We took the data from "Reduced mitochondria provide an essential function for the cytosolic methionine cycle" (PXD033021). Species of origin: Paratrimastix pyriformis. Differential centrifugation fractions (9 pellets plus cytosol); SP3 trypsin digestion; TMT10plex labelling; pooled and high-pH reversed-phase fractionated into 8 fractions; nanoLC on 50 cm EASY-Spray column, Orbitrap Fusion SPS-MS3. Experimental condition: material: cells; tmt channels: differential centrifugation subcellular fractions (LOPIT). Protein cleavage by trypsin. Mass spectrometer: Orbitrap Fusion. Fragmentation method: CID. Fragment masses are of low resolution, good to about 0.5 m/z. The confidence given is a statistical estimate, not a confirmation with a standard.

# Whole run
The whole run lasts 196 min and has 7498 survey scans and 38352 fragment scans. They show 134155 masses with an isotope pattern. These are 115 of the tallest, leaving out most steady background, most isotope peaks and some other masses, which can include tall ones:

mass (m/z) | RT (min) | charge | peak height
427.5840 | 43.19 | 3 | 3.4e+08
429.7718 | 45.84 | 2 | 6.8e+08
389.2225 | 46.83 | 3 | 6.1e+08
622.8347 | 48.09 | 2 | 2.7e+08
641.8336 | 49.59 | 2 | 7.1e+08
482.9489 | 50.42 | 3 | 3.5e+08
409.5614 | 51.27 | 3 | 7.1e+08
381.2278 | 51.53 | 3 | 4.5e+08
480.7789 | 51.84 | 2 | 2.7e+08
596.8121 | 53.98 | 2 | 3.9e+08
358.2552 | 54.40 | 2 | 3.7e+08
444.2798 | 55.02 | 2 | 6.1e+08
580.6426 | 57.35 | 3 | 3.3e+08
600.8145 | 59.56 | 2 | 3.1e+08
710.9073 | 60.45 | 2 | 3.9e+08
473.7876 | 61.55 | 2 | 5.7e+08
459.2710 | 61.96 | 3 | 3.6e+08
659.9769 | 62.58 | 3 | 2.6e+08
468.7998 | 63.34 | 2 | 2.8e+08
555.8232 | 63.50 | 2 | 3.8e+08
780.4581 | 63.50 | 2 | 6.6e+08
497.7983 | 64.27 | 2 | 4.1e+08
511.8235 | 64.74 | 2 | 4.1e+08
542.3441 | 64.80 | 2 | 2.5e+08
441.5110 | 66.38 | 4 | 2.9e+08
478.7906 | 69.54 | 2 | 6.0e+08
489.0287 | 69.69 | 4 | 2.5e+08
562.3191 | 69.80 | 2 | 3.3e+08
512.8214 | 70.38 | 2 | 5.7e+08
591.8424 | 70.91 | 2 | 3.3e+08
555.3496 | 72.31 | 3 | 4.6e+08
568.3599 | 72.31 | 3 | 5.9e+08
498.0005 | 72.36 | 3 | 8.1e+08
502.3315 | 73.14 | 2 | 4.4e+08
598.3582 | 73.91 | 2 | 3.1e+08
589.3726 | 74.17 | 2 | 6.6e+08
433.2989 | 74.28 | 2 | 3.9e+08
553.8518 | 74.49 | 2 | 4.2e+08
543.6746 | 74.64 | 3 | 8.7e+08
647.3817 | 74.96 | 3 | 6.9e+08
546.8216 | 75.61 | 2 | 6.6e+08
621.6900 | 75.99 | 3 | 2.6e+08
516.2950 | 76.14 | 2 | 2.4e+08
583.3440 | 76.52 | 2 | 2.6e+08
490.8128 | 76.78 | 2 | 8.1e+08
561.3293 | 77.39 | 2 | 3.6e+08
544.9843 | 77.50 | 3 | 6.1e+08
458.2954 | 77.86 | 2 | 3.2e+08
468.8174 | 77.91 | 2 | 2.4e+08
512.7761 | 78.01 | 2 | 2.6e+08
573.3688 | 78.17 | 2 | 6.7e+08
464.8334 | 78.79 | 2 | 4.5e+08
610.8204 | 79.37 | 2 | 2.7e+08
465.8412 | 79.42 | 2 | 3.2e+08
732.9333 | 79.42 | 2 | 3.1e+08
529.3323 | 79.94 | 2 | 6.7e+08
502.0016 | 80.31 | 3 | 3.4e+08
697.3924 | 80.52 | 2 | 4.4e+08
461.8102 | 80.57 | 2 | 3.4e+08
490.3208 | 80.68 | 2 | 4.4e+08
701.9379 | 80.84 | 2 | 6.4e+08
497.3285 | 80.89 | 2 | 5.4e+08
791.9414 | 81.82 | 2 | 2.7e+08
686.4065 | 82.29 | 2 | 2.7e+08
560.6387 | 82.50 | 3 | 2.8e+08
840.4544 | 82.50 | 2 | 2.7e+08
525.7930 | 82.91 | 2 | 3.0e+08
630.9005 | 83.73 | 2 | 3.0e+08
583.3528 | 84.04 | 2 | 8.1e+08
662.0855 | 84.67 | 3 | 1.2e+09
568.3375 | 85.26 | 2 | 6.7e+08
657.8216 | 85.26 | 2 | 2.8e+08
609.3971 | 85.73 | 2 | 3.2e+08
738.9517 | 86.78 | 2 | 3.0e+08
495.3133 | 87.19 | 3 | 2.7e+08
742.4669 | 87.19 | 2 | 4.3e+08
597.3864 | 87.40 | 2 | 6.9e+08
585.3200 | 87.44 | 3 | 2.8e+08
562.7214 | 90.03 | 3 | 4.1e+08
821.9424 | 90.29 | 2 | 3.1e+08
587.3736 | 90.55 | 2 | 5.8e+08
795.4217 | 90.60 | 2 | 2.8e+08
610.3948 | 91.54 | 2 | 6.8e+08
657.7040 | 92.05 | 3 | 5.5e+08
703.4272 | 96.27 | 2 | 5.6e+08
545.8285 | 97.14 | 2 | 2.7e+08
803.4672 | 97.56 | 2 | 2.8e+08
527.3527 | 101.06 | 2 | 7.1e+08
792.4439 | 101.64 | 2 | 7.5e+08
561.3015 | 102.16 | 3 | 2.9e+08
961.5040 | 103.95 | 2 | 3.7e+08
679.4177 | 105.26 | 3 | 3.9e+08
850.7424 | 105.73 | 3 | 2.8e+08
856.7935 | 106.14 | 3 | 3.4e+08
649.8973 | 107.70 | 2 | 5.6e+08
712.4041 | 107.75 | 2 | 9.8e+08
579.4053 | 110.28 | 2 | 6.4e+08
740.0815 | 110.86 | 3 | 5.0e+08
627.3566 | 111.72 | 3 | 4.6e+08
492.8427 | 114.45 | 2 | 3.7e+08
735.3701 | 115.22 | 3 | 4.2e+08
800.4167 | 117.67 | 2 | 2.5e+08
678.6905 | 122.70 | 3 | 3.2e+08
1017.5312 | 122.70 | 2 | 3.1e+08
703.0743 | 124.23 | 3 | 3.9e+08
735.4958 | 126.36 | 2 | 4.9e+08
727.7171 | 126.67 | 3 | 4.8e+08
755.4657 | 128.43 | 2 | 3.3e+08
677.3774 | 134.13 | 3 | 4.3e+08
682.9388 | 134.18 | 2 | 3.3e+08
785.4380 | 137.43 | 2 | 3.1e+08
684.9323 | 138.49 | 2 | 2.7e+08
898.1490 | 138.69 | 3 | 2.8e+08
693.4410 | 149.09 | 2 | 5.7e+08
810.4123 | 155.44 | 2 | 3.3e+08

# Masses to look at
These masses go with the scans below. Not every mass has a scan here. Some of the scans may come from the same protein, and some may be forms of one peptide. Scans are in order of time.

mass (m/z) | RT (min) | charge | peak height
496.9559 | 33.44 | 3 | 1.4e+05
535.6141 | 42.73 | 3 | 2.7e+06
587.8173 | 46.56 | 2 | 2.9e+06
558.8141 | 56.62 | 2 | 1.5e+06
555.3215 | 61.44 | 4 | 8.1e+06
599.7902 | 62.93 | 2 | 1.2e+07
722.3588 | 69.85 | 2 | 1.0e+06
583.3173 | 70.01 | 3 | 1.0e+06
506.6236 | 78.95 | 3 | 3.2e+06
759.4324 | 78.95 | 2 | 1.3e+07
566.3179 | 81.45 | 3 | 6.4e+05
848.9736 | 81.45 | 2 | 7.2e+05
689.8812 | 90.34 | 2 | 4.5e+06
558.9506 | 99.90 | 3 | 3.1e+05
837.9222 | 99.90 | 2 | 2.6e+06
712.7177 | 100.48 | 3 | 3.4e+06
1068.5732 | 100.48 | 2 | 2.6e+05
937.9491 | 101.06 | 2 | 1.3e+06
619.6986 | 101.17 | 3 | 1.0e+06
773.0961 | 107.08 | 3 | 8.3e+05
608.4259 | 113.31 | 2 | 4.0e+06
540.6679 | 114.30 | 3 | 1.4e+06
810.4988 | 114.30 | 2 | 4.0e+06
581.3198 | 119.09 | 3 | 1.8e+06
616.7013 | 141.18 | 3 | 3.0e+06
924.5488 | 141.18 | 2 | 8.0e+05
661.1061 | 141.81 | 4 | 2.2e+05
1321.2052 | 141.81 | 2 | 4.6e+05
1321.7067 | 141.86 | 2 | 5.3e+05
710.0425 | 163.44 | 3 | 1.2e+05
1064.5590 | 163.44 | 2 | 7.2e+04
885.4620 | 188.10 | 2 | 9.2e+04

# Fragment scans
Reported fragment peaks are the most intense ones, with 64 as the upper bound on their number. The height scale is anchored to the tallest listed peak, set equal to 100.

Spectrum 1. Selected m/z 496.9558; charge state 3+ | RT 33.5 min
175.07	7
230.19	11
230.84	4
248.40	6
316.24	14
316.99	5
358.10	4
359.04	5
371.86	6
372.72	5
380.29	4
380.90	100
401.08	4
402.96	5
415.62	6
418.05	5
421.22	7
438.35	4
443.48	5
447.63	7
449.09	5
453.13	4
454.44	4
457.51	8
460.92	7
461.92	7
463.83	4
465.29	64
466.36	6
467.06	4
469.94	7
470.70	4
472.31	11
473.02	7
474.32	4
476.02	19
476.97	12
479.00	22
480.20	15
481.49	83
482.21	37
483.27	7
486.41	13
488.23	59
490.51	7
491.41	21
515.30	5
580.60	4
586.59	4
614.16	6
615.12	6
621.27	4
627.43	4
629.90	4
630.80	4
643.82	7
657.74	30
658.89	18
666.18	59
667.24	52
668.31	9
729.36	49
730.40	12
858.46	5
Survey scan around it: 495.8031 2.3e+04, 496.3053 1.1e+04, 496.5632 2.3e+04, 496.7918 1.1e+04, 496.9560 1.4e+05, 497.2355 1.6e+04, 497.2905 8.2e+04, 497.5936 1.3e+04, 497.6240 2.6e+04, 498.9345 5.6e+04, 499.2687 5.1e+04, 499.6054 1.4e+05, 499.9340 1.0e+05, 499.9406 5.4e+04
Assignment: (tmt)-QQQDEVK(tmt)R
Conf.: medium
From: Dedicator of cytokinesis protein 7 (PAPYR_8543, A0ABQ8UAH6), if the peptide is right
Peak annotations: y1 175.07, y3^2 316.24, b1 358.10, y4^2 380.90, y5^2 438.35, b6^2 479.00, b2 486.41, b7^2 657.74, b4 729.36, b4+i 730.40, b5 858.46

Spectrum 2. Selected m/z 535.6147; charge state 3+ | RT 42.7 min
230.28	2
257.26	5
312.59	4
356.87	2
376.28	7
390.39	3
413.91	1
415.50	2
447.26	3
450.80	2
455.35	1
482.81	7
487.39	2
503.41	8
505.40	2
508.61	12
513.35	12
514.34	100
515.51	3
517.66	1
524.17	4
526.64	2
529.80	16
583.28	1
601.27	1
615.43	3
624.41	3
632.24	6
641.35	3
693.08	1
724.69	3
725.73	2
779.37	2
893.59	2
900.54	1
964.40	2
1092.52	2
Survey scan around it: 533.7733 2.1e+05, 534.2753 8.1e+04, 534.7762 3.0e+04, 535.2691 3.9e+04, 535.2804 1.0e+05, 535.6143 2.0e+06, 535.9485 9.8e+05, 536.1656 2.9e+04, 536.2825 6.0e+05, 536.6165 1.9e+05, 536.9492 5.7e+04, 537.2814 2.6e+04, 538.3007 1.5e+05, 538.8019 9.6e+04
Assignment: (tmt)-C(cam)LEM(ox)NAQHK(tmt)
Conf.: high
From: ornithine carbamoyltransferase (PAPYR_676, M4QW99)
Peak annotations: y2^2 257.26, y1 376.28, b5^2 447.26, b6^2 482.81, b2 503.41, y2 513.35, precursor-H2O^3 529.80, b8^2 615.43, y3-NH3 624.41, b3 632.24, y3 641.35, b4 779.37, b5 893.59, b7 1092.52

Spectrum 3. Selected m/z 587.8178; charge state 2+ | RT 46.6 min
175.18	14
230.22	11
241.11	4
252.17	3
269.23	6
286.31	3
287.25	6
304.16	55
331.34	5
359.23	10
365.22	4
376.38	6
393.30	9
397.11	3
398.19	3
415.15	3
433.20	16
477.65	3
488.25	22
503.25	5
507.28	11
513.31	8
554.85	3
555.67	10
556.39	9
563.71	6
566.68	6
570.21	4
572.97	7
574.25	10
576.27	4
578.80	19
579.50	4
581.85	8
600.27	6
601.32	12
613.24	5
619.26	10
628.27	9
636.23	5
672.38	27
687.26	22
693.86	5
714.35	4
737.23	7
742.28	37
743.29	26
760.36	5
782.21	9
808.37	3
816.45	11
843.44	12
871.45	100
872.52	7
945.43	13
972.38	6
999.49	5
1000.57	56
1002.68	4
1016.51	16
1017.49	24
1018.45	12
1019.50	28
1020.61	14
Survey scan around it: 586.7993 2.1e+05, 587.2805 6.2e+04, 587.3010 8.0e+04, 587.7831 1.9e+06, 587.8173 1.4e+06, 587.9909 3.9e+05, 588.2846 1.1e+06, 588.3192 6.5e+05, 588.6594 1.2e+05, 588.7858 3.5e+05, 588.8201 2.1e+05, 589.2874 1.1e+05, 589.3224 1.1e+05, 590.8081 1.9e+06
Assignment: (tmt)-EELAAQER
Conf.: fairly high
From: Dedicator of cytokinesis protein 7 (PAPYR_8543, A0ABQ8UAH6)
Peak annotations: y1 175.18, y4^2 252.17, y2 304.16, a1 331.34, b1 359.23, y3-NH3 415.15, b2 488.25, y4 503.25, y5 574.25, precursor-H2O^2 578.80, b3 601.32, b4 672.38, y6 687.26, y7 816.45, a6 843.44, b6 871.45, b6+i 872.52, b7 1000.57

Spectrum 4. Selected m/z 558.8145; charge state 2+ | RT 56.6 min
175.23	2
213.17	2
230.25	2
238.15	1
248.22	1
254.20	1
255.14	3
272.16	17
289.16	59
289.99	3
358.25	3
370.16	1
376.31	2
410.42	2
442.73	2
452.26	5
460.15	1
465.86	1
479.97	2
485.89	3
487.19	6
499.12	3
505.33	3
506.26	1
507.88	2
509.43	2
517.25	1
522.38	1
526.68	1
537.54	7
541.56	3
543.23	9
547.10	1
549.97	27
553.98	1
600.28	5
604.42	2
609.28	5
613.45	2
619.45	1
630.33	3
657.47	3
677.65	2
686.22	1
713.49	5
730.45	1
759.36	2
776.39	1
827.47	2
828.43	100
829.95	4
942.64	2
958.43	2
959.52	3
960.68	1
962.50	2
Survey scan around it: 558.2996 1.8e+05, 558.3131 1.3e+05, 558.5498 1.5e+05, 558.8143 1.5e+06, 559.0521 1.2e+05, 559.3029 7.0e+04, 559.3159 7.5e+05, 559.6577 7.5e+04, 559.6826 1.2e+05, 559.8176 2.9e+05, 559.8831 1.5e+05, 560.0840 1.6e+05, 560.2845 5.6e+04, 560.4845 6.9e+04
Assignment: (tmt)-QEILDNR
Conf.: high
From: UDP-glycosyltransferase TURAN (PAPYR_6104, A0ABQ8ULF1)
Peak annotations: y2-NH3 272.16, y2 289.16, b1 358.25, b2 487.19, y4-H2O 499.12, precursor-H2O^2 549.97, b3 600.28, y5 630.33, b4 713.49, y6 759.36, b5 828.43, b6 942.64

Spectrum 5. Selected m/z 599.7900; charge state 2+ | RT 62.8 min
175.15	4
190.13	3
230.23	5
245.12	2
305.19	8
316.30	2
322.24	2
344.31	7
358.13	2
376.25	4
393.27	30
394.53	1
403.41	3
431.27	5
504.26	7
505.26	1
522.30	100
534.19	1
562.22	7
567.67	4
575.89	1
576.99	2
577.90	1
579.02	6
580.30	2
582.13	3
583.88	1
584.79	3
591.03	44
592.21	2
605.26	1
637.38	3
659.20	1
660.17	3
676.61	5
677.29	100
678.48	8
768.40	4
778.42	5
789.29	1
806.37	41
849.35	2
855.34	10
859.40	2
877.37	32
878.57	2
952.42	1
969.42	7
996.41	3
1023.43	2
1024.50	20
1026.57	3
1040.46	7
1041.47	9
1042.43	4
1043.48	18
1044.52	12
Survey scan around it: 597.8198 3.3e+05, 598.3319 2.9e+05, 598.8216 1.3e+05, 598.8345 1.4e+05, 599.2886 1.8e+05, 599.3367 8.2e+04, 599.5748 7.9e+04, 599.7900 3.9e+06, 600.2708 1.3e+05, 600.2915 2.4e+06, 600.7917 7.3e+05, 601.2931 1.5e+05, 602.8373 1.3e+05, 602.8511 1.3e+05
Assignment: (tmt)-NSMDEAFR
Conf.: high
From: ornithine carbamoyltransferase (PAPYR_676, M4QW99)
Peak annotations: y1 175.15, y2-NH3 305.19, a1 316.30, y2 322.24, b1 344.31, y3-NH3 376.25, y3 393.27, a2 403.41, b2 431.27, y4-H2O 504.26, y4 522.30, b3 562.22, precursor-H2O^2 591.03, y5 637.38, b4 677.29, b4+i 678.48, y6 768.40, a5 778.42, b5 806.37, y7 855.34, b6-H2O 859.40, b6 877.37, b6+i 878.57, b7 1024.50

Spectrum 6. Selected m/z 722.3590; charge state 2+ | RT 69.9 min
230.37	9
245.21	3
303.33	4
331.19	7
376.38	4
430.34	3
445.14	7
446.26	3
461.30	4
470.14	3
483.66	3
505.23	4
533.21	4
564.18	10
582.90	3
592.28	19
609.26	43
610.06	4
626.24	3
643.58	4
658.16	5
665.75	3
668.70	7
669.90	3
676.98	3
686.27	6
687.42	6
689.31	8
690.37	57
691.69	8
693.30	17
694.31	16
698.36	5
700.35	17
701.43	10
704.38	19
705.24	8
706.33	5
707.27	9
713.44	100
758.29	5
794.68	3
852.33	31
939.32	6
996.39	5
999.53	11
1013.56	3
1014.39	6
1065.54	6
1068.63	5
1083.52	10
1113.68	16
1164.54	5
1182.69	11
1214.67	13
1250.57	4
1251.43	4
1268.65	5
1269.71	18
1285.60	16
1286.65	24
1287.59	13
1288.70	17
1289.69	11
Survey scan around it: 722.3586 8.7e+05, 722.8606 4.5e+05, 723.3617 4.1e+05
Assignment: (tmt)-TNFEMSGSVSR
Conf.: high
From: Dedicator of cytokinesis protein 7 (PAPYR_8543, A0ABQ8UAH6)
Peak annotations: y2-NH3 245.21, a1 303.33, b1 331.19, y4-H2O 430.34, b2 445.14, y5 505.23, a3 564.18, y6 or b3 592.28, a4 693.30, b4-NH3 704.38, b4-NH3+i 705.24, precursor-H2O^2 713.44, y8 852.33, b6 939.32, b7 996.39, y9 999.53, b8-H2O 1065.54, b8 1083.52, y10 1113.68, b9-H2O 1164.54, b9 1182.69, b10 1269.71

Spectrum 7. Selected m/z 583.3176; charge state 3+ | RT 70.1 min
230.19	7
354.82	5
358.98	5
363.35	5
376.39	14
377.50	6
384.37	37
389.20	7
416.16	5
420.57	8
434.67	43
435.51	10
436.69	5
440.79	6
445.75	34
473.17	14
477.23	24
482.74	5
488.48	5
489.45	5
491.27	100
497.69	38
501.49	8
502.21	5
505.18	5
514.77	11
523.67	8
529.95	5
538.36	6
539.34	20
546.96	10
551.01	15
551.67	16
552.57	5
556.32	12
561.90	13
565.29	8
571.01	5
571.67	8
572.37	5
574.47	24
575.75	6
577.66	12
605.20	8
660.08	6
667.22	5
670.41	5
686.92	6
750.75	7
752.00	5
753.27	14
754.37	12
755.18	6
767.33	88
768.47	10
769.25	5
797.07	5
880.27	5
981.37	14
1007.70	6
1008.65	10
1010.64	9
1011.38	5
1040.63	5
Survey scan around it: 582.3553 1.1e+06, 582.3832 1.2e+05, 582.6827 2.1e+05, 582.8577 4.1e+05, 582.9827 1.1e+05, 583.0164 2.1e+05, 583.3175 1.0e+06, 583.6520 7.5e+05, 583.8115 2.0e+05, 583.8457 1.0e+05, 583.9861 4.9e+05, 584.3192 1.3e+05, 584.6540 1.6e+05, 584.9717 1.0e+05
Assignment: (tmt)-VNHQC(cam)LPMYK(tmt)
Conf.: fairly high
From: Replication factor A protein 3 (PAPYR_9380, A0ABQ8UFP8)
Peak annotations: y1 376.39, y4^2 384.37, b5^2 434.67, y5^2 440.79, b6^2 491.27, y2 539.34, precursor-H2O^3 577.66, b8^2 605.20, y3 670.41, b9^2 686.92, y4 767.33, y4+i 768.47, b6 981.37, y6 1040.63

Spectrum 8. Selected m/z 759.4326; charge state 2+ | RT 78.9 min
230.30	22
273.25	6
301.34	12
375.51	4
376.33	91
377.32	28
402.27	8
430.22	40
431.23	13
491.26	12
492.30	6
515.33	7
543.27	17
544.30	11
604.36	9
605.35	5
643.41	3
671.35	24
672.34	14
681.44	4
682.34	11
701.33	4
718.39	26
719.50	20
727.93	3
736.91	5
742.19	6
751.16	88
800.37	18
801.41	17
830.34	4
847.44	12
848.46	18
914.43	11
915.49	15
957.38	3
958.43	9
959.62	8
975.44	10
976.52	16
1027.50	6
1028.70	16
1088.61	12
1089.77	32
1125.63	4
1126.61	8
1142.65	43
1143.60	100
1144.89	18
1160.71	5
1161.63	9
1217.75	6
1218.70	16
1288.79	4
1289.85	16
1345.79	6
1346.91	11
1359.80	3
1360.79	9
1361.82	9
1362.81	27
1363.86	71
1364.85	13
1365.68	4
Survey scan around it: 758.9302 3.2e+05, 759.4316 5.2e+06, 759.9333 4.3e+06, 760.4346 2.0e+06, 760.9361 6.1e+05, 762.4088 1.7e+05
Assignment: (tmt)-AELQENLDK(tmt)
Conf.: high
From: 26S proteasome regulatory subunit 6A (PAPYR_2839, A0ABQ8USB8)
Peak annotations: a1 273.25, b1 301.34, y1 376.33, y1+i 377.32, a2 402.27, b2 430.22, b2+i 431.23, y2 491.26, a3 515.33, b3 543.27, y3 604.36, a4 643.41, b4 671.35, b4+i 672.34, y4-NH3 701.33, y4 718.39, b5 800.37, y5-NH3 830.34, y5 847.44, b6 914.43, y6-H2O 957.38, y6-NH3 958.43, y6 975.44, b7 1027.50, y7 1088.61, b8-NH3 1125.63, b8 1142.65, y8 1217.75

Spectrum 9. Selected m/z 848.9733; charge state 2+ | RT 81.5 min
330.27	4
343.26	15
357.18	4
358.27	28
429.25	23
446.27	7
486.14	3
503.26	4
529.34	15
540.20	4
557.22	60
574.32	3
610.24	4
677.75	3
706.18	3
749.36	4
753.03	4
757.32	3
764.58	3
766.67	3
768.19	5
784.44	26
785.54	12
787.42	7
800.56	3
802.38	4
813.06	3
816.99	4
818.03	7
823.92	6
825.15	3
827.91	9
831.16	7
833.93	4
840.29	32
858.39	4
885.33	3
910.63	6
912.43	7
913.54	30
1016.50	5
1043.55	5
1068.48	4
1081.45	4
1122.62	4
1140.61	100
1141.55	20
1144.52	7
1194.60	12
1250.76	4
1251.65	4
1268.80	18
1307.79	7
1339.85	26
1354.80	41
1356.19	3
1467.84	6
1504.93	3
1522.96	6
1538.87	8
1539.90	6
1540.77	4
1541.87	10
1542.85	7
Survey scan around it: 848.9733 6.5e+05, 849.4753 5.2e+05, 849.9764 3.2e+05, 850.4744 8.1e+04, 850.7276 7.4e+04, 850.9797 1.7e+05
Assignment: (tmt)-QAQPMQPALLSQR
Conf.: high
From: Dedicator of cytokinesis protein 7 (PAPYR_8543, A0ABQ8UAH6)
Peak annotations: a1 330.27, b1 358.27, b2 429.25, y4 503.26, a3 529.34, b3-NH3 540.20, b3 557.22, a5 757.32, y7 784.44, precursor-H2O^2 840.29, y8 912.43, b6 913.54, y9 1043.55, b8 1081.45, y10-H2O 1122.62, y10 1140.61, y10+i 1141.55, b9 1194.60, y11-H2O 1250.76, y11-NH3 1251.65, y11 1268.80, b10 1307.79, y12 1339.85, b12-H2O 1504.93, b12 1522.96

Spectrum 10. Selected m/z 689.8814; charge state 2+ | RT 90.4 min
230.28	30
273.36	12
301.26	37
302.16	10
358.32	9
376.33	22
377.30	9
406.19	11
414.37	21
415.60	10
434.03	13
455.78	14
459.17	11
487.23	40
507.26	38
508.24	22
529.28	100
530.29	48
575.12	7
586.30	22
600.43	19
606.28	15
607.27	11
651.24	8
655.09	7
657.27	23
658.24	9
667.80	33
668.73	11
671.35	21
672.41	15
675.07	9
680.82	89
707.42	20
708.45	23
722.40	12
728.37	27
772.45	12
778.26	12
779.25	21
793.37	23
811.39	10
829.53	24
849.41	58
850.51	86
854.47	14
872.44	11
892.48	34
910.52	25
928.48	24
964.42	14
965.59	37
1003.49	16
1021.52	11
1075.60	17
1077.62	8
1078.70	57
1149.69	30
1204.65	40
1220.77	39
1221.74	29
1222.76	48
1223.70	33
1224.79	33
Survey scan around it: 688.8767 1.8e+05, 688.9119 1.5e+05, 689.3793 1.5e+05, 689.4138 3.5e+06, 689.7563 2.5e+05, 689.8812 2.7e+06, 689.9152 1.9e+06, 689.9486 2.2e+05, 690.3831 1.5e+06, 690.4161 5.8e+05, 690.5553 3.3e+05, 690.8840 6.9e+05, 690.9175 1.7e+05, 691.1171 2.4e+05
Assignment: (tmt)-AGEVAATVFER
Conf.: high
From: ornithine carbamoyltransferase (PAPYR_676, M4QW99)
Peak annotations: b1 301.26, b2 358.32, a3 459.17, b3 487.23, b4 586.30, y5 651.24, b5 657.27, b5+i 658.24, precursor-H2O^2 680.82, y6 722.40, b6 728.37, y7 793.37, b7-H2O 811.39, b7 829.53, y8 892.48, b8-H2O 910.52, b8 928.48, y9-H2O 1003.49, y9 1021.52, b9 1075.60, y10 1078.70, b10 1204.65

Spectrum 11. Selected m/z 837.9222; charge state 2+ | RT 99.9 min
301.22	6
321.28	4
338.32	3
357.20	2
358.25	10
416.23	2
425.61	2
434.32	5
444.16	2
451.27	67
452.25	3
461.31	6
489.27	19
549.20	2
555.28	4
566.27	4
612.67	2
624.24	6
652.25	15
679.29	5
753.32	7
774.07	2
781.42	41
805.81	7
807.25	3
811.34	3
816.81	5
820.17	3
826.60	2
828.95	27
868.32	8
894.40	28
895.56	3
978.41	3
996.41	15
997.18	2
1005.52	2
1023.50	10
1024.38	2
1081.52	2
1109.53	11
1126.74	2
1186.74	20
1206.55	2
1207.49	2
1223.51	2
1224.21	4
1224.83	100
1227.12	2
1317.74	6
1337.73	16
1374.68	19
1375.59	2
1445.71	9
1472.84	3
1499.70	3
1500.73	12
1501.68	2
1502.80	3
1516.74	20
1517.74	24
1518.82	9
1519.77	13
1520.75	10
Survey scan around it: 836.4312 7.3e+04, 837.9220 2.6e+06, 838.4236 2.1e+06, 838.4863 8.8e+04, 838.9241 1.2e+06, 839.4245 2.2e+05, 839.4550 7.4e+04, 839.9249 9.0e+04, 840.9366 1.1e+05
Assignment: (tmt)-AGMYESQLDLYR
Conf.: high
From: Dedicator of cytokinesis protein 7 (PAPYR_8543, A0ABQ8UAH6)
Peak annotations: b1 301.22, y2-NH3 321.28, y2 338.32, b2 358.25, y3-NH3 434.32, y3 451.27, y3+i 452.25, a3 461.31, b3 489.27, y4 566.27, a4 624.24, b4 652.25, y5 679.29, a5 753.32, b5 781.42, precursor-H2O^2 828.95, b6 868.32, y7 894.40, y7+i 895.56, b7-H2O 978.41, b7 996.41, y8-H2O 1005.52, y8 1023.50, y8+i 1024.38, b8 1109.53, y9 1186.74, b9-H2O 1206.55, b9 1224.83, y10 1317.74, b10 1337.73, y11 1374.68, y11+i 1375.59, b11 1500.73, b11+i 1501.68

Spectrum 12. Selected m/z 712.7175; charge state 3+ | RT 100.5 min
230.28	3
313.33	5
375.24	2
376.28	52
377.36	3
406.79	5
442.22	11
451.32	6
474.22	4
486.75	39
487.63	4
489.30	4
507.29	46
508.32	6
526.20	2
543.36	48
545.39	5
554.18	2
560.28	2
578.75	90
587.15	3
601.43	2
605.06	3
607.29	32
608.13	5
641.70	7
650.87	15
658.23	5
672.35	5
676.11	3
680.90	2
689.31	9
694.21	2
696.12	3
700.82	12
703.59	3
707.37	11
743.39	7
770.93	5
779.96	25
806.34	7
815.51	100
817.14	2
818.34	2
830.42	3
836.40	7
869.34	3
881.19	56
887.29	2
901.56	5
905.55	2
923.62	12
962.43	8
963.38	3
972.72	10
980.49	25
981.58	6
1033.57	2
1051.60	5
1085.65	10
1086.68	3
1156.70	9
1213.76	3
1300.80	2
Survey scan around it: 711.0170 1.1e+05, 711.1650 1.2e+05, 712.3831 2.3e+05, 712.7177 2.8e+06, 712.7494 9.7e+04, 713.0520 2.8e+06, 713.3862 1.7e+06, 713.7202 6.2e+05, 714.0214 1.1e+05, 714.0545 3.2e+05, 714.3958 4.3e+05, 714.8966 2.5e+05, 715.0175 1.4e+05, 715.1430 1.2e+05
Assignment: (tmt)-TAQAAASAALAGSEEAMK(tmt)
Conf.: high
From: Dedicator of cytokinesis protein 7 (PAPYR_8543, A0ABQ8UAH6)
Peak annotations: y1 376.28, y1+i 377.36, b9^2 486.75, y2-H2O 489.30, y2 507.29, y2+i 508.32, b10^2 543.36, y3-H2O 560.28, b11^2 578.75, b4 601.43, b12^2 607.29, b13^2 650.87, b5 672.35, y4-H2O or y12-NH3^2 689.31, y4 707.37, b6 743.39, b15-H2O^2 770.93, b15^2 779.96, b16^2 815.51, b7 830.42, y5 836.40, b17^2 881.19, b8 901.56, y6-H2O 905.55, y6 923.62, y7-H2O 962.43, y7-H2O+i 963.38, b9 972.72, y7 980.49, y7+i 981.58, y8-H2O 1033.57, y8 1051.60, b10 1085.65, b10+i 1086.68, b11 1156.70, b12 1213.76, b13 1300.80

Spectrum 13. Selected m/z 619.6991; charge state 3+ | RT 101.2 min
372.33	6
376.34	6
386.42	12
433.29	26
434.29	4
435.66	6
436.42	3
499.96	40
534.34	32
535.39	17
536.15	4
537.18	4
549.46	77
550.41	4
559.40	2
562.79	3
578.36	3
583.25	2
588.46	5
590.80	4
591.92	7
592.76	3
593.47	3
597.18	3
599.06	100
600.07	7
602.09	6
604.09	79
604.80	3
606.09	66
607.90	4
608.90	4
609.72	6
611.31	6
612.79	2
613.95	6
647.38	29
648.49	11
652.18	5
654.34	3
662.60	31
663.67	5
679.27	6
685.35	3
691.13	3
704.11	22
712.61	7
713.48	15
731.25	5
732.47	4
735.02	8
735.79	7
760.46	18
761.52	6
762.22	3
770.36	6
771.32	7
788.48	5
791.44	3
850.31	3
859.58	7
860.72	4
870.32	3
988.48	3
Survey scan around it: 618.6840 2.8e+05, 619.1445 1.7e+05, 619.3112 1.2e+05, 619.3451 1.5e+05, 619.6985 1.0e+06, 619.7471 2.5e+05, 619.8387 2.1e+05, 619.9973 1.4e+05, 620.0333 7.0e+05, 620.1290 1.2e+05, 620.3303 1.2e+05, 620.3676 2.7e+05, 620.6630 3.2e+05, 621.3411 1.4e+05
Assignment: (tmt)-C(cam)FPHVQVIITGK(tmt)
Conf.: high
From: UDP-glycosyltransferase TURAN (PAPYR_6104, A0ABQ8ULF1)
Peak annotations: y1 376.34, b4^2 386.42, y2 433.29, y2+i 434.29, b6^2 499.96, y3 534.34, b7^2 549.46, b8^2 606.09, y4 647.38, y4+i 648.49, b9^2 662.60, b10-H2O^2 704.11, y5 760.46, y5+i 761.52, b4 771.32, y6 859.58, y6+i 860.72, b5 870.32

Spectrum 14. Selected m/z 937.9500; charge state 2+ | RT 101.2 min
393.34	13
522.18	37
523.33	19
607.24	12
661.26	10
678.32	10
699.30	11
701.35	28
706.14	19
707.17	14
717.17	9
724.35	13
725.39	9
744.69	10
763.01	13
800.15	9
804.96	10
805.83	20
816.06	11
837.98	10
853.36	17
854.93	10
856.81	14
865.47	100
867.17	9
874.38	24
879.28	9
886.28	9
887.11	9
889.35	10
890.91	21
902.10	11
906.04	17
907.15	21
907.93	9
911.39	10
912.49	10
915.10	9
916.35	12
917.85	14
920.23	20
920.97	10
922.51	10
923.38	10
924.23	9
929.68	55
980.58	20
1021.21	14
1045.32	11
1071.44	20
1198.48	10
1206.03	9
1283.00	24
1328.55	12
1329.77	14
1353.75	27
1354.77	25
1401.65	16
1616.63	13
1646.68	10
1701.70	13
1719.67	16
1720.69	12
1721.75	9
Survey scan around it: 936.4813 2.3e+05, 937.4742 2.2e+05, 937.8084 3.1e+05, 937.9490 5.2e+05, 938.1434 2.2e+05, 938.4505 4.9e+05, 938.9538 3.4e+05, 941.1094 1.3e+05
Against scan 5, this peptide measures about 676.32 Da heavier. The peaks in common include that scan's y3 and y4. Moved by the same mass: scan 5's b4 to 1353.75 (b11 here).
Assignment: (tmt)-GGSFQVTNSMDEAFR
Conf.: low
From: ornithine carbamoyltransferase (PAPYR_676, M4QW99), if the peptide is right
Peak annotations: y3 393.34, y4 522.18, a5 678.32, b5 706.14, b7-NH3 889.35, precursor-NH3^2 929.68, b11 1353.75, b11+i 1354.77

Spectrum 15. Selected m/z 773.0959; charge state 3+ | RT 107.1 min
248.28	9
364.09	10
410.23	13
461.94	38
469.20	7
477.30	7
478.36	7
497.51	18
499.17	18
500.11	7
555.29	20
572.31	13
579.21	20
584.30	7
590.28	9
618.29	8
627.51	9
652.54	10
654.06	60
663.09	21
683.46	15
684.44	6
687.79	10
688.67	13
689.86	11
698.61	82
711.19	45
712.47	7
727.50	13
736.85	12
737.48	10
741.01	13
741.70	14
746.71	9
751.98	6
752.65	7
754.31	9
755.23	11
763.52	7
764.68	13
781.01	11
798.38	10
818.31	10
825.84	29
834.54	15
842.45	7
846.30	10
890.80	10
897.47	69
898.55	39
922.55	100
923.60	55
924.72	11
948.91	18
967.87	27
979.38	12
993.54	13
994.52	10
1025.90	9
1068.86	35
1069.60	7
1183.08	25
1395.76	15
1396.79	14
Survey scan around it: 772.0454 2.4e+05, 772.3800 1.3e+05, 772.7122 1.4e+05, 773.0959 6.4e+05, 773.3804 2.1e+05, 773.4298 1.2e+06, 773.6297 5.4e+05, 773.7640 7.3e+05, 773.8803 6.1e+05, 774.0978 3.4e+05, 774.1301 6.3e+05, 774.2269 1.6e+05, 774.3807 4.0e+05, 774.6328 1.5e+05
Assignment: (tmt)-TLGAPEVPDGSAAPAAQPVALR
Conf.: fairly high
From: Dedicator of cytokinesis protein 7 (PAPYR_8543, A0ABQ8UAH6)
Peak annotations: y9^2 461.94, y10^2 497.51, y5 555.29, b4 572.31, b11-H2O^2 618.29, b11^2 627.51, b12-H2O^2 654.06, b12^2 663.09, y6 683.46, y6+i 684.44, b13^2 698.61, y15^2 711.19, y7 754.31, b6 798.38, b16^2 818.31, b7 897.47, b7+i 898.55, y9 922.55, y9+i 923.60, y10 993.54, b13 1395.76, b13+i 1396.79

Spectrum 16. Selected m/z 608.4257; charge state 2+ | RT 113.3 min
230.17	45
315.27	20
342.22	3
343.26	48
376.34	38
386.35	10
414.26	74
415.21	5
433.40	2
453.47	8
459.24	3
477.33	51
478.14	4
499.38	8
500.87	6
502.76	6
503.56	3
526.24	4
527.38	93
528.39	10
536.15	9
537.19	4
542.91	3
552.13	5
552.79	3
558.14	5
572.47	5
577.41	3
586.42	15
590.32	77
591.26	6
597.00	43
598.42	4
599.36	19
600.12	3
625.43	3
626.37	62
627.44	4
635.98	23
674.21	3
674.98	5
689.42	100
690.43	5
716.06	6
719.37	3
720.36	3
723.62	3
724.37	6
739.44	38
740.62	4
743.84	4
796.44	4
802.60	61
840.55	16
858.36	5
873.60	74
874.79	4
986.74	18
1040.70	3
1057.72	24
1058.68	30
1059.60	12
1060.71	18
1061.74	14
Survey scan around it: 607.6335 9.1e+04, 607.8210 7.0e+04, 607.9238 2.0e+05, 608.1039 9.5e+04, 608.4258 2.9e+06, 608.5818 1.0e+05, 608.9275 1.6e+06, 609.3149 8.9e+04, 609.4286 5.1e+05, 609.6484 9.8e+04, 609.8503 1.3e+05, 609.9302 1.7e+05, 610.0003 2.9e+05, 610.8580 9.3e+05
Assignment: (tmt)-LAIVLTK(tmt)
Conf.: high
From: Dedicator of cytokinesis protein 7 (PAPYR_8543, A0ABQ8UAH6)
Peak annotations: a1 315.27, b1 343.26, y1 376.34, a2 386.35, b2 414.26, b2+i 415.21, y2-H2O 459.24, y2 477.33, y2+i 478.14, a3 499.38, b3 527.38, b3+i 528.39, y3-H2O 572.47, y3 590.32, y3+i 591.26, a4 598.42, precursor-H2O^2 599.36, b4 626.37, b4+i 627.44, y4 689.42, y4+i 690.43, b5 739.44, b5+i 740.62, y5 802.60, b6 840.55, y6 873.60, y6+i 874.79

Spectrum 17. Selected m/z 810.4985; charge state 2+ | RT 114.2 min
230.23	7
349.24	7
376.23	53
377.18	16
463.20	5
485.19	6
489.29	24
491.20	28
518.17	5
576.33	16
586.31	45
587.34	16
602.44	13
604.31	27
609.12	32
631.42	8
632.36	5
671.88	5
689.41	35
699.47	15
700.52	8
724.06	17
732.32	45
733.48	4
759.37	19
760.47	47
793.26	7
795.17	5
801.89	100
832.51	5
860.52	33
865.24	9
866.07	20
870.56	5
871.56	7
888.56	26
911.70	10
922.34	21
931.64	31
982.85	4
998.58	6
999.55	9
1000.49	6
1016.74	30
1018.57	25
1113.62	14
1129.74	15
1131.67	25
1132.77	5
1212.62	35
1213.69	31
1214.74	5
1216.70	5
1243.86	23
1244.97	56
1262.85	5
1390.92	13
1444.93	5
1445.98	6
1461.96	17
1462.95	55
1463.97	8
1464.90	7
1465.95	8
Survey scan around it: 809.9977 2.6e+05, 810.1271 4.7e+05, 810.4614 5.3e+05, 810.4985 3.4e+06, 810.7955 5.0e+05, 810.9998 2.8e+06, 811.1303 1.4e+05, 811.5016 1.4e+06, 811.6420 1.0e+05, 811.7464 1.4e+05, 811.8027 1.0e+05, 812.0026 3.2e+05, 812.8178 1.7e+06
Assignment: (tmt)-FNLQQASLIK(tmt)
Conf.: high
From: SH3 domain-containing protein (PAPYR_3065, A0ABQ8UNQ7)
Peak annotations: a1 349.24, y1 376.23, a2 463.20, y2 489.29, b2 491.20, a3 576.33, b3-H2O 586.31, y3 602.44, b3 604.31, y4 689.41, b4 732.32, b4+i 733.48, y5 760.47, precursor-H2O^2 801.89, a5 832.51, b5 860.52, y6-H2O 870.56, y6-NH3 871.56, y6 888.56, b6 931.64, y7-H2O 998.58, y7-NH3 999.55, y7 1016.74, b7 1018.57, b8-H2O 1113.62, y8 1129.74, b8 1131.67, b8+i 1132.77, a9 1216.70, y9 1243.86

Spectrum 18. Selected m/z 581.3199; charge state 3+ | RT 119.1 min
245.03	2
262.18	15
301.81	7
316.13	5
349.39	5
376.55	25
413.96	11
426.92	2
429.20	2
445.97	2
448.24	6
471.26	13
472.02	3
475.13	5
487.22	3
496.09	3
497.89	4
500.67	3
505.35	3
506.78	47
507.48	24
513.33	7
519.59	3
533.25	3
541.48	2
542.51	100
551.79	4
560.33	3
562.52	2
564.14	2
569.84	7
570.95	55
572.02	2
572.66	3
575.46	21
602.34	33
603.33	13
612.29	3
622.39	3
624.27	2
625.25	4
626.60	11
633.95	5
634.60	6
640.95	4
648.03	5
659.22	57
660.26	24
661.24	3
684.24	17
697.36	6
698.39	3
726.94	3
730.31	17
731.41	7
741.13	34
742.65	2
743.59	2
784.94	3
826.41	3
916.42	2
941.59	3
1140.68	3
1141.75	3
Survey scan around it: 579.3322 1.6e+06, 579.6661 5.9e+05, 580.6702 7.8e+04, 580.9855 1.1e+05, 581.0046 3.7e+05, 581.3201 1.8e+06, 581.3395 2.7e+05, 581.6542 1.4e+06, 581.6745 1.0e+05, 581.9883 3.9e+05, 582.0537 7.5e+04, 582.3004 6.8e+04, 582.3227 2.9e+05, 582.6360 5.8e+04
Assignment: (tmt)-IAVLAEDAAGPGWSR
Conf.: high
From: Dedicator of cytokinesis protein 7 (PAPYR_8543, A0ABQ8UAH6)
Peak annotations: y2 262.18, y3 448.24, b7^2 471.26, y4-H2O 487.22, y4 505.35, b8^2 506.78, b3 513.33, b9^2 542.51, b10^2 570.95, precursor-H2O^3 575.46, y5 602.34, y5+i 603.33, b4 626.60, b12^2 648.03, y6 659.22, y6+i 660.26, b5 697.36, b5+i 698.39, y7 730.31, y7+i 731.41, b13^2 741.13, b6 826.41, y9 916.42, b7 941.59, b10 1140.68, b10+i 1141.75

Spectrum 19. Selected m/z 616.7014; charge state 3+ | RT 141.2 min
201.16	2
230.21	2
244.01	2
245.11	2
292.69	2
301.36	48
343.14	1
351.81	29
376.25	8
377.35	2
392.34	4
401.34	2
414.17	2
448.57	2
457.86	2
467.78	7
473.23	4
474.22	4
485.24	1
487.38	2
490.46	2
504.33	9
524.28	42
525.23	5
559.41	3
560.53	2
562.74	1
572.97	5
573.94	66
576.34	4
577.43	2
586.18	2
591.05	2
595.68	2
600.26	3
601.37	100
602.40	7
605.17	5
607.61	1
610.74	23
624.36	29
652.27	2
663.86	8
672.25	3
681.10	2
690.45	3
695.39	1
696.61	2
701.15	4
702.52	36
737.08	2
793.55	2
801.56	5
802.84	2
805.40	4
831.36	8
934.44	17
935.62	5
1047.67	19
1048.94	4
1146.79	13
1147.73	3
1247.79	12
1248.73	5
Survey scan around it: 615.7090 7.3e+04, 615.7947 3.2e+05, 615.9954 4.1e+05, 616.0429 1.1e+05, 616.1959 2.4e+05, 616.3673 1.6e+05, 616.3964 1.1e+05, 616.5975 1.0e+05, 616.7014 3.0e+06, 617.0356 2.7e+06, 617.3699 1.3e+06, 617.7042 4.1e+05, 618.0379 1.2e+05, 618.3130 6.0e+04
Assignment: (tmt)-FLSIDELVTPQK(tmt)
Conf.: high
From: UDP-glycosyltransferase TURAN (PAPYR_6104, A0ABQ8ULF1)
Peak annotations: y3^2 301.36, y4^2 351.81, y1 376.25, y5^2 401.34, b6^2 467.78, y2-NH3 487.38, y2 504.33, b7^2 524.28, b3-H2O 559.41, b8^2 573.94, y3 601.37, y3+i 602.40, precursor-H2O^3 610.74, b9^2 624.36, b4 690.45, y4 702.52, y5 801.56, b5 805.40, b6 934.44, b6+i 935.62, b7 1047.67, b8 1146.79, b8+i 1147.73, b9 1247.79, b9+i 1248.73

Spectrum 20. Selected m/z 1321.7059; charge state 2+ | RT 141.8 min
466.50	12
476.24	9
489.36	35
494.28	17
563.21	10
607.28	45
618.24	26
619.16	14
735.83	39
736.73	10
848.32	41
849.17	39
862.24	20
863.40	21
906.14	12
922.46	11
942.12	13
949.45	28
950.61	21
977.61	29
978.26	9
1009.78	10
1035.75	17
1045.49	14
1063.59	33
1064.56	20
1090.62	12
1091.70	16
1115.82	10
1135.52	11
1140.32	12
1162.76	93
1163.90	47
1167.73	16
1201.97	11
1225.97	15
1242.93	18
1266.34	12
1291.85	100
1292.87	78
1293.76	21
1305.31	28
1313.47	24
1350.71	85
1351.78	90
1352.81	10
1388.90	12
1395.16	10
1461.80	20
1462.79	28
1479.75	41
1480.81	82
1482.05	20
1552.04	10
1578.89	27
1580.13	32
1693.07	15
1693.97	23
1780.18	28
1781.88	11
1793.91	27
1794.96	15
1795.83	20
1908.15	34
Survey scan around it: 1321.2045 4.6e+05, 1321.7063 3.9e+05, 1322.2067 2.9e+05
Assignment: (tmt)-TYIQLTNVEPYLDEDELK(tmt) isolated at M+1
Conf.: high
From: Dedicator of cytokinesis protein 7 (PAPYR_8543, A0ABQ8UAH6)
Peak annotations: b2-H2O 476.24, y2 489.36, b2 494.28, b3 607.28, y3 618.24, y3+i 619.16, b5 848.32, y5 862.24, b6 949.45, b6+i 950.61, y6 977.61, a7 1035.75, b7-H2O 1045.49, b7 1063.59, b7+i 1064.56, y7 1090.62, b8 1162.76, b8+i 1163.90, b9 1291.85, b9+i 1292.87, y9 1350.71, y9+i 1351.78, b10 1388.90, y10-H2O 1461.80, y10-NH3 1462.79, y10 1479.75, b11 1552.04, y11 1578.89, y12 1693.07, b13 1780.18, y13 1793.91, y13+i 1794.96

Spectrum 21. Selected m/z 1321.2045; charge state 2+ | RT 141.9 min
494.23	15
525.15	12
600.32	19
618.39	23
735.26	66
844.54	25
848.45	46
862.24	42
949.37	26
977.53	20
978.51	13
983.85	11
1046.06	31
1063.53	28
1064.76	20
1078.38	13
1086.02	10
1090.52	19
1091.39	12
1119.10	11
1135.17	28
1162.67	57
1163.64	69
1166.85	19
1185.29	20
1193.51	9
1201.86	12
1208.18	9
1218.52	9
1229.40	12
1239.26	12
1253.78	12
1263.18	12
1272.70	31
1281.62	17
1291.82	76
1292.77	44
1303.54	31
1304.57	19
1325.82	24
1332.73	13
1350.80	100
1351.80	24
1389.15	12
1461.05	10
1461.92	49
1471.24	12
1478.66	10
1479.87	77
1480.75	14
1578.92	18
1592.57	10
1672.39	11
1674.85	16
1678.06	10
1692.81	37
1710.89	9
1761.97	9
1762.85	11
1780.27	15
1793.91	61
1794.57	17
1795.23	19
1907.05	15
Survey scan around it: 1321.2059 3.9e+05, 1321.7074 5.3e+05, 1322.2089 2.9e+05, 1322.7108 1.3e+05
Assignment: (tmt)-TYIQLTNVEPYLDEDELK(tmt)
Conf.: high
From: Dedicator of cytokinesis protein 7 (PAPYR_8543, A0ABQ8UAH6)
Peak annotations: b2 494.23, y3-H2O 600.32, y3 618.39, b4 735.26, y5-H2O 844.54, b5 848.45, y5 862.24, b6 949.37, y6 977.53, y6+i 978.51, b7 1063.53, y7 1090.52, y7+i 1091.39, b8 1162.67, y8 1253.78, b9 1291.82, b9+i 1292.77, y9-H2O 1332.73, y9 1350.80, y9+i 1351.80, y10 1479.87, y10+i 1480.75, y11 1578.92, y12-H2O 1674.85, y12 1692.81, b13-H2O 1761.97, b13-NH3 1762.85, y13 1793.91, y14 1907.05

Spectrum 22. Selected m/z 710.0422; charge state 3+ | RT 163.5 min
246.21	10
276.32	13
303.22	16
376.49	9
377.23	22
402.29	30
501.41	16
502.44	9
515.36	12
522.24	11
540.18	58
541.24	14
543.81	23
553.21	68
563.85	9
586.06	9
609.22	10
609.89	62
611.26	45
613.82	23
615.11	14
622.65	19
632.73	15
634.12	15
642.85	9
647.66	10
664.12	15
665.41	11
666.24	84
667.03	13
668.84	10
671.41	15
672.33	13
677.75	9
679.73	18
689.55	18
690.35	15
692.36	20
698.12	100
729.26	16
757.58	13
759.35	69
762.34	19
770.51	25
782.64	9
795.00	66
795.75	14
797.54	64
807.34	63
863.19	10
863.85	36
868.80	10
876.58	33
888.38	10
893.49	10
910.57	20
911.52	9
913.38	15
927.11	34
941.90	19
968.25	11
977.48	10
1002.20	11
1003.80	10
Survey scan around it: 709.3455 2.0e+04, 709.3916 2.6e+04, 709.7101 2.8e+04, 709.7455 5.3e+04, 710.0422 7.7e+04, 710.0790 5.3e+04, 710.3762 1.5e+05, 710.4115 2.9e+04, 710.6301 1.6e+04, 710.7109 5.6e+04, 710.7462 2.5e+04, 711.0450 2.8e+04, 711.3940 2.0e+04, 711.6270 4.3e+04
Assignment: (tmt)-C(cam)VDPYALGLLWAYTTR
Conf.: fairly high
From: Short-chain dehydrogenase (PAPYR_2070, A0ABQ8UQR6)
Peak annotations: y2 276.32, y3 377.23, y4-H2O 522.24, y4 540.18, y4+i 541.24, b8^2 553.21, b9^2 609.89, y5 611.26, b10^2 666.24, b11^2 759.35, b12^2 795.00, y6 797.54, b13^2 876.58, y7-NH3 893.49, y7 910.57, y7+i 911.52, b14^2 927.11, b15^2 977.48

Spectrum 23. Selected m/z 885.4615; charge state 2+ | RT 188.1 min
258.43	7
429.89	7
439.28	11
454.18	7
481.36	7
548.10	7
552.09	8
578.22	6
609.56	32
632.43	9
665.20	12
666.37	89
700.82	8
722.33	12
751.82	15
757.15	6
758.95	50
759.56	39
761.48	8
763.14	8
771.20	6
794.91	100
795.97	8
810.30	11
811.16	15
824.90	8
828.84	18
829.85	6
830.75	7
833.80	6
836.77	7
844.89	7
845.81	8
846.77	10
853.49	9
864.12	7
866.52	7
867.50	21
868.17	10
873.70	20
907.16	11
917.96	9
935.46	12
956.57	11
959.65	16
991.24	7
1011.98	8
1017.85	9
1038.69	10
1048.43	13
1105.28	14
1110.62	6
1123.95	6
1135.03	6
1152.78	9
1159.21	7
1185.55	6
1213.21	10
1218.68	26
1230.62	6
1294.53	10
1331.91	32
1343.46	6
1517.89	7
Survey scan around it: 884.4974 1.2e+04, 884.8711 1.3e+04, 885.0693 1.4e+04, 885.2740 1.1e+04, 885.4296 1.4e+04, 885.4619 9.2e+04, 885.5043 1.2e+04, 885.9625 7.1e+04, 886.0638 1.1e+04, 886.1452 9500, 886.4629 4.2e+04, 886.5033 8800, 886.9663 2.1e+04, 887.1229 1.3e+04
Assignment: (tmt)-C(cam)VDPYALGLLWAY
Conf.: fairly high
From: Short-chain dehydrogenase (PAPYR_2070, A0ABQ8UQR6)
Peak annotations: y3 439.28, y4 552.09, y5 665.20, y6 722.33, b6 935.46, b7 1048.43, b9 1218.68, b10 1331.91, b11 1517.89

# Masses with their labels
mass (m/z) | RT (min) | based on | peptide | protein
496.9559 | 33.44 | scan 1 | (tmt)-QQQDEVK(tmt)R (uncertain) | Dedicator of cytokinesis protein 7 (A0ABQ8UAH6), if the peptide is right
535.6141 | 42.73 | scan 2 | (tmt)-C(cam)LEM(ox)NAQHK(tmt) | ornithine carbamoyltransferase (M4QW99)
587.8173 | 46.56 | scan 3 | (tmt)-EELAAQER | Dedicator of cytokinesis protein 7 (A0ABQ8UAH6)
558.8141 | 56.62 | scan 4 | (tmt)-QEILDNR | UDP-glycosyltransferase TURAN (A0ABQ8ULF1)
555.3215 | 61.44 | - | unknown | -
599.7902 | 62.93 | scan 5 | (tmt)-NSMDEAFR | ornithine carbamoyltransferase (M4QW99)
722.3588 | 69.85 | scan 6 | (tmt)-TNFEMSGSVSR | Dedicator of cytokinesis protein 7 (A0ABQ8UAH6)
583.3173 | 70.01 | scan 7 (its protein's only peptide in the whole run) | (tmt)-VNHQC(cam)LPMYK(tmt) | Replication factor A protein 3 (A0ABQ8UFP8) (rests on one peptide)
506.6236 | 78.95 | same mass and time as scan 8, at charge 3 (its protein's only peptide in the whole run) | (tmt)-AELQENLDK(tmt) | 26S proteasome regulatory subunit 6A (A0ABQ8USB8) (rests on one peptide)
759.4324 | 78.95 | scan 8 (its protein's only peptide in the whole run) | (tmt)-AELQENLDK(tmt) | 26S proteasome regulatory subunit 6A (A0ABQ8USB8) (rests on one peptide)
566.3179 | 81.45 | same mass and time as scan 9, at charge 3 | (tmt)-QAQPMQPALLSQR | Dedicator of cytokinesis protein 7 (A0ABQ8UAH6)
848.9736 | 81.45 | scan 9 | (tmt)-QAQPMQPALLSQR | Dedicator of cytokinesis protein 7 (A0ABQ8UAH6)
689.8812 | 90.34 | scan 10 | (tmt)-AGEVAATVFER | ornithine carbamoyltransferase (M4QW99)
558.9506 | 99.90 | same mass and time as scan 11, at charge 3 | (tmt)-AGMYESQLDLYR | Dedicator of cytokinesis protein 7 (A0ABQ8UAH6)
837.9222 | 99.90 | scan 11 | (tmt)-AGMYESQLDLYR | Dedicator of cytokinesis protein 7 (A0ABQ8UAH6)
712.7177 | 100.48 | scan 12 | (tmt)-TAQAAASAALAGSEEAMK(tmt) | Dedicator of cytokinesis protein 7 (A0ABQ8UAH6)
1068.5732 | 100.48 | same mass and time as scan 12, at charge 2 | (tmt)-TAQAAASAALAGSEEAMK(tmt) | Dedicator of cytokinesis protein 7 (A0ABQ8UAH6)
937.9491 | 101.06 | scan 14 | (tmt)-GGSFQVTNSMDEAFR (uncertain) | ornithine carbamoyltransferase (M4QW99), if the peptide is right
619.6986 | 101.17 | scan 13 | (tmt)-C(cam)FPHVQVIITGK(tmt) | UDP-glycosyltransferase TURAN (A0ABQ8ULF1)
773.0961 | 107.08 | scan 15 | (tmt)-TLGAPEVPDGSAAPAAQPVALR | Dedicator of cytokinesis protein 7 (A0ABQ8UAH6)
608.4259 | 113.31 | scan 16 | (tmt)-LAIVLTK(tmt) | Dedicator of cytokinesis protein 7 (A0ABQ8UAH6)
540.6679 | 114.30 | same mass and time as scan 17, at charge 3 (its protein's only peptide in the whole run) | (tmt)-FNLQQASLIK(tmt) | SH3 domain-containing protein (A0ABQ8UNQ7) (rests on one peptide)
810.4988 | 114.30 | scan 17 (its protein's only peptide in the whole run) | (tmt)-FNLQQASLIK(tmt) | SH3 domain-containing protein (A0ABQ8UNQ7) (rests on one peptide)
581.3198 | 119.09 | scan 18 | (tmt)-IAVLAEDAAGPGWSR | Dedicator of cytokinesis protein 7 (A0ABQ8UAH6)
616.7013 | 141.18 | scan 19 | (tmt)-FLSIDELVTPQK(tmt) | UDP-glycosyltransferase TURAN (A0ABQ8ULF1)
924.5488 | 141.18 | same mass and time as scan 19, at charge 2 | (tmt)-FLSIDELVTPQK(tmt) | UDP-glycosyltransferase TURAN (A0ABQ8ULF1)
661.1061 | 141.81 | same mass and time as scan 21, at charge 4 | (tmt)-TYIQLTNVEPYLDEDELK(tmt) | Dedicator of cytokinesis protein 7 (A0ABQ8UAH6)
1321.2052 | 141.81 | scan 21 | (tmt)-TYIQLTNVEPYLDEDELK(tmt) | Dedicator of cytokinesis protein 7 (A0ABQ8UAH6)
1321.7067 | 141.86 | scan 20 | (tmt)-TYIQLTNVEPYLDEDELK(tmt) isolated at M+1 | Dedicator of cytokinesis protein 7 (A0ABQ8UAH6)
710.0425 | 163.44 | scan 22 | (tmt)-C(cam)VDPYALGLLWAYTTR | Short-chain dehydrogenase (A0ABQ8UQR6)
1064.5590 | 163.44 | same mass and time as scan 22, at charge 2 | (tmt)-C(cam)VDPYALGLLWAYTTR | Short-chain dehydrogenase (A0ABQ8UQR6)
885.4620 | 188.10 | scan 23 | (tmt)-C(cam)VDPYALGLLWAY | Short-chain dehydrogenase (A0ABQ8UQR6)

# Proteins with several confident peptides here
- Scans 2, 5 and 10: 3 peptides of ornithine carbamoyltransferase (PAPYR_676, M4QW99). These scans cover residues 270-277, 314-322 and 356-366 of its 412 residues. Scan 14 may belong here too.
- Scans 3, 6, 9, 11, 12, 15, 16, 18, 20 and 21: 9 peptides of Dedicator of cytokinesis protein 7 (PAPYR_8543, A0ABQ8UAH6). These scans cover residues 605-615, 654-675, 708-722, 769-776, 787-793, 874-886, 974-985, 1092-1109 and 1201-1218 of its 1419 residues. Scan 1 may belong here too.
- Scans 4, 13 and 19: 3 peptides of UDP-glycosyltransferase TURAN (PAPYR_6104, A0ABQ8ULF1). These scans cover residues 95-101, 338-349 and 422-433 of its 505 residues.
- Scans 22 and 23: 2 peptides of Short-chain dehydrogenase (PAPYR_2070, A0ABQ8UQR6). These scans cover residues 290-305 of its 329 residues.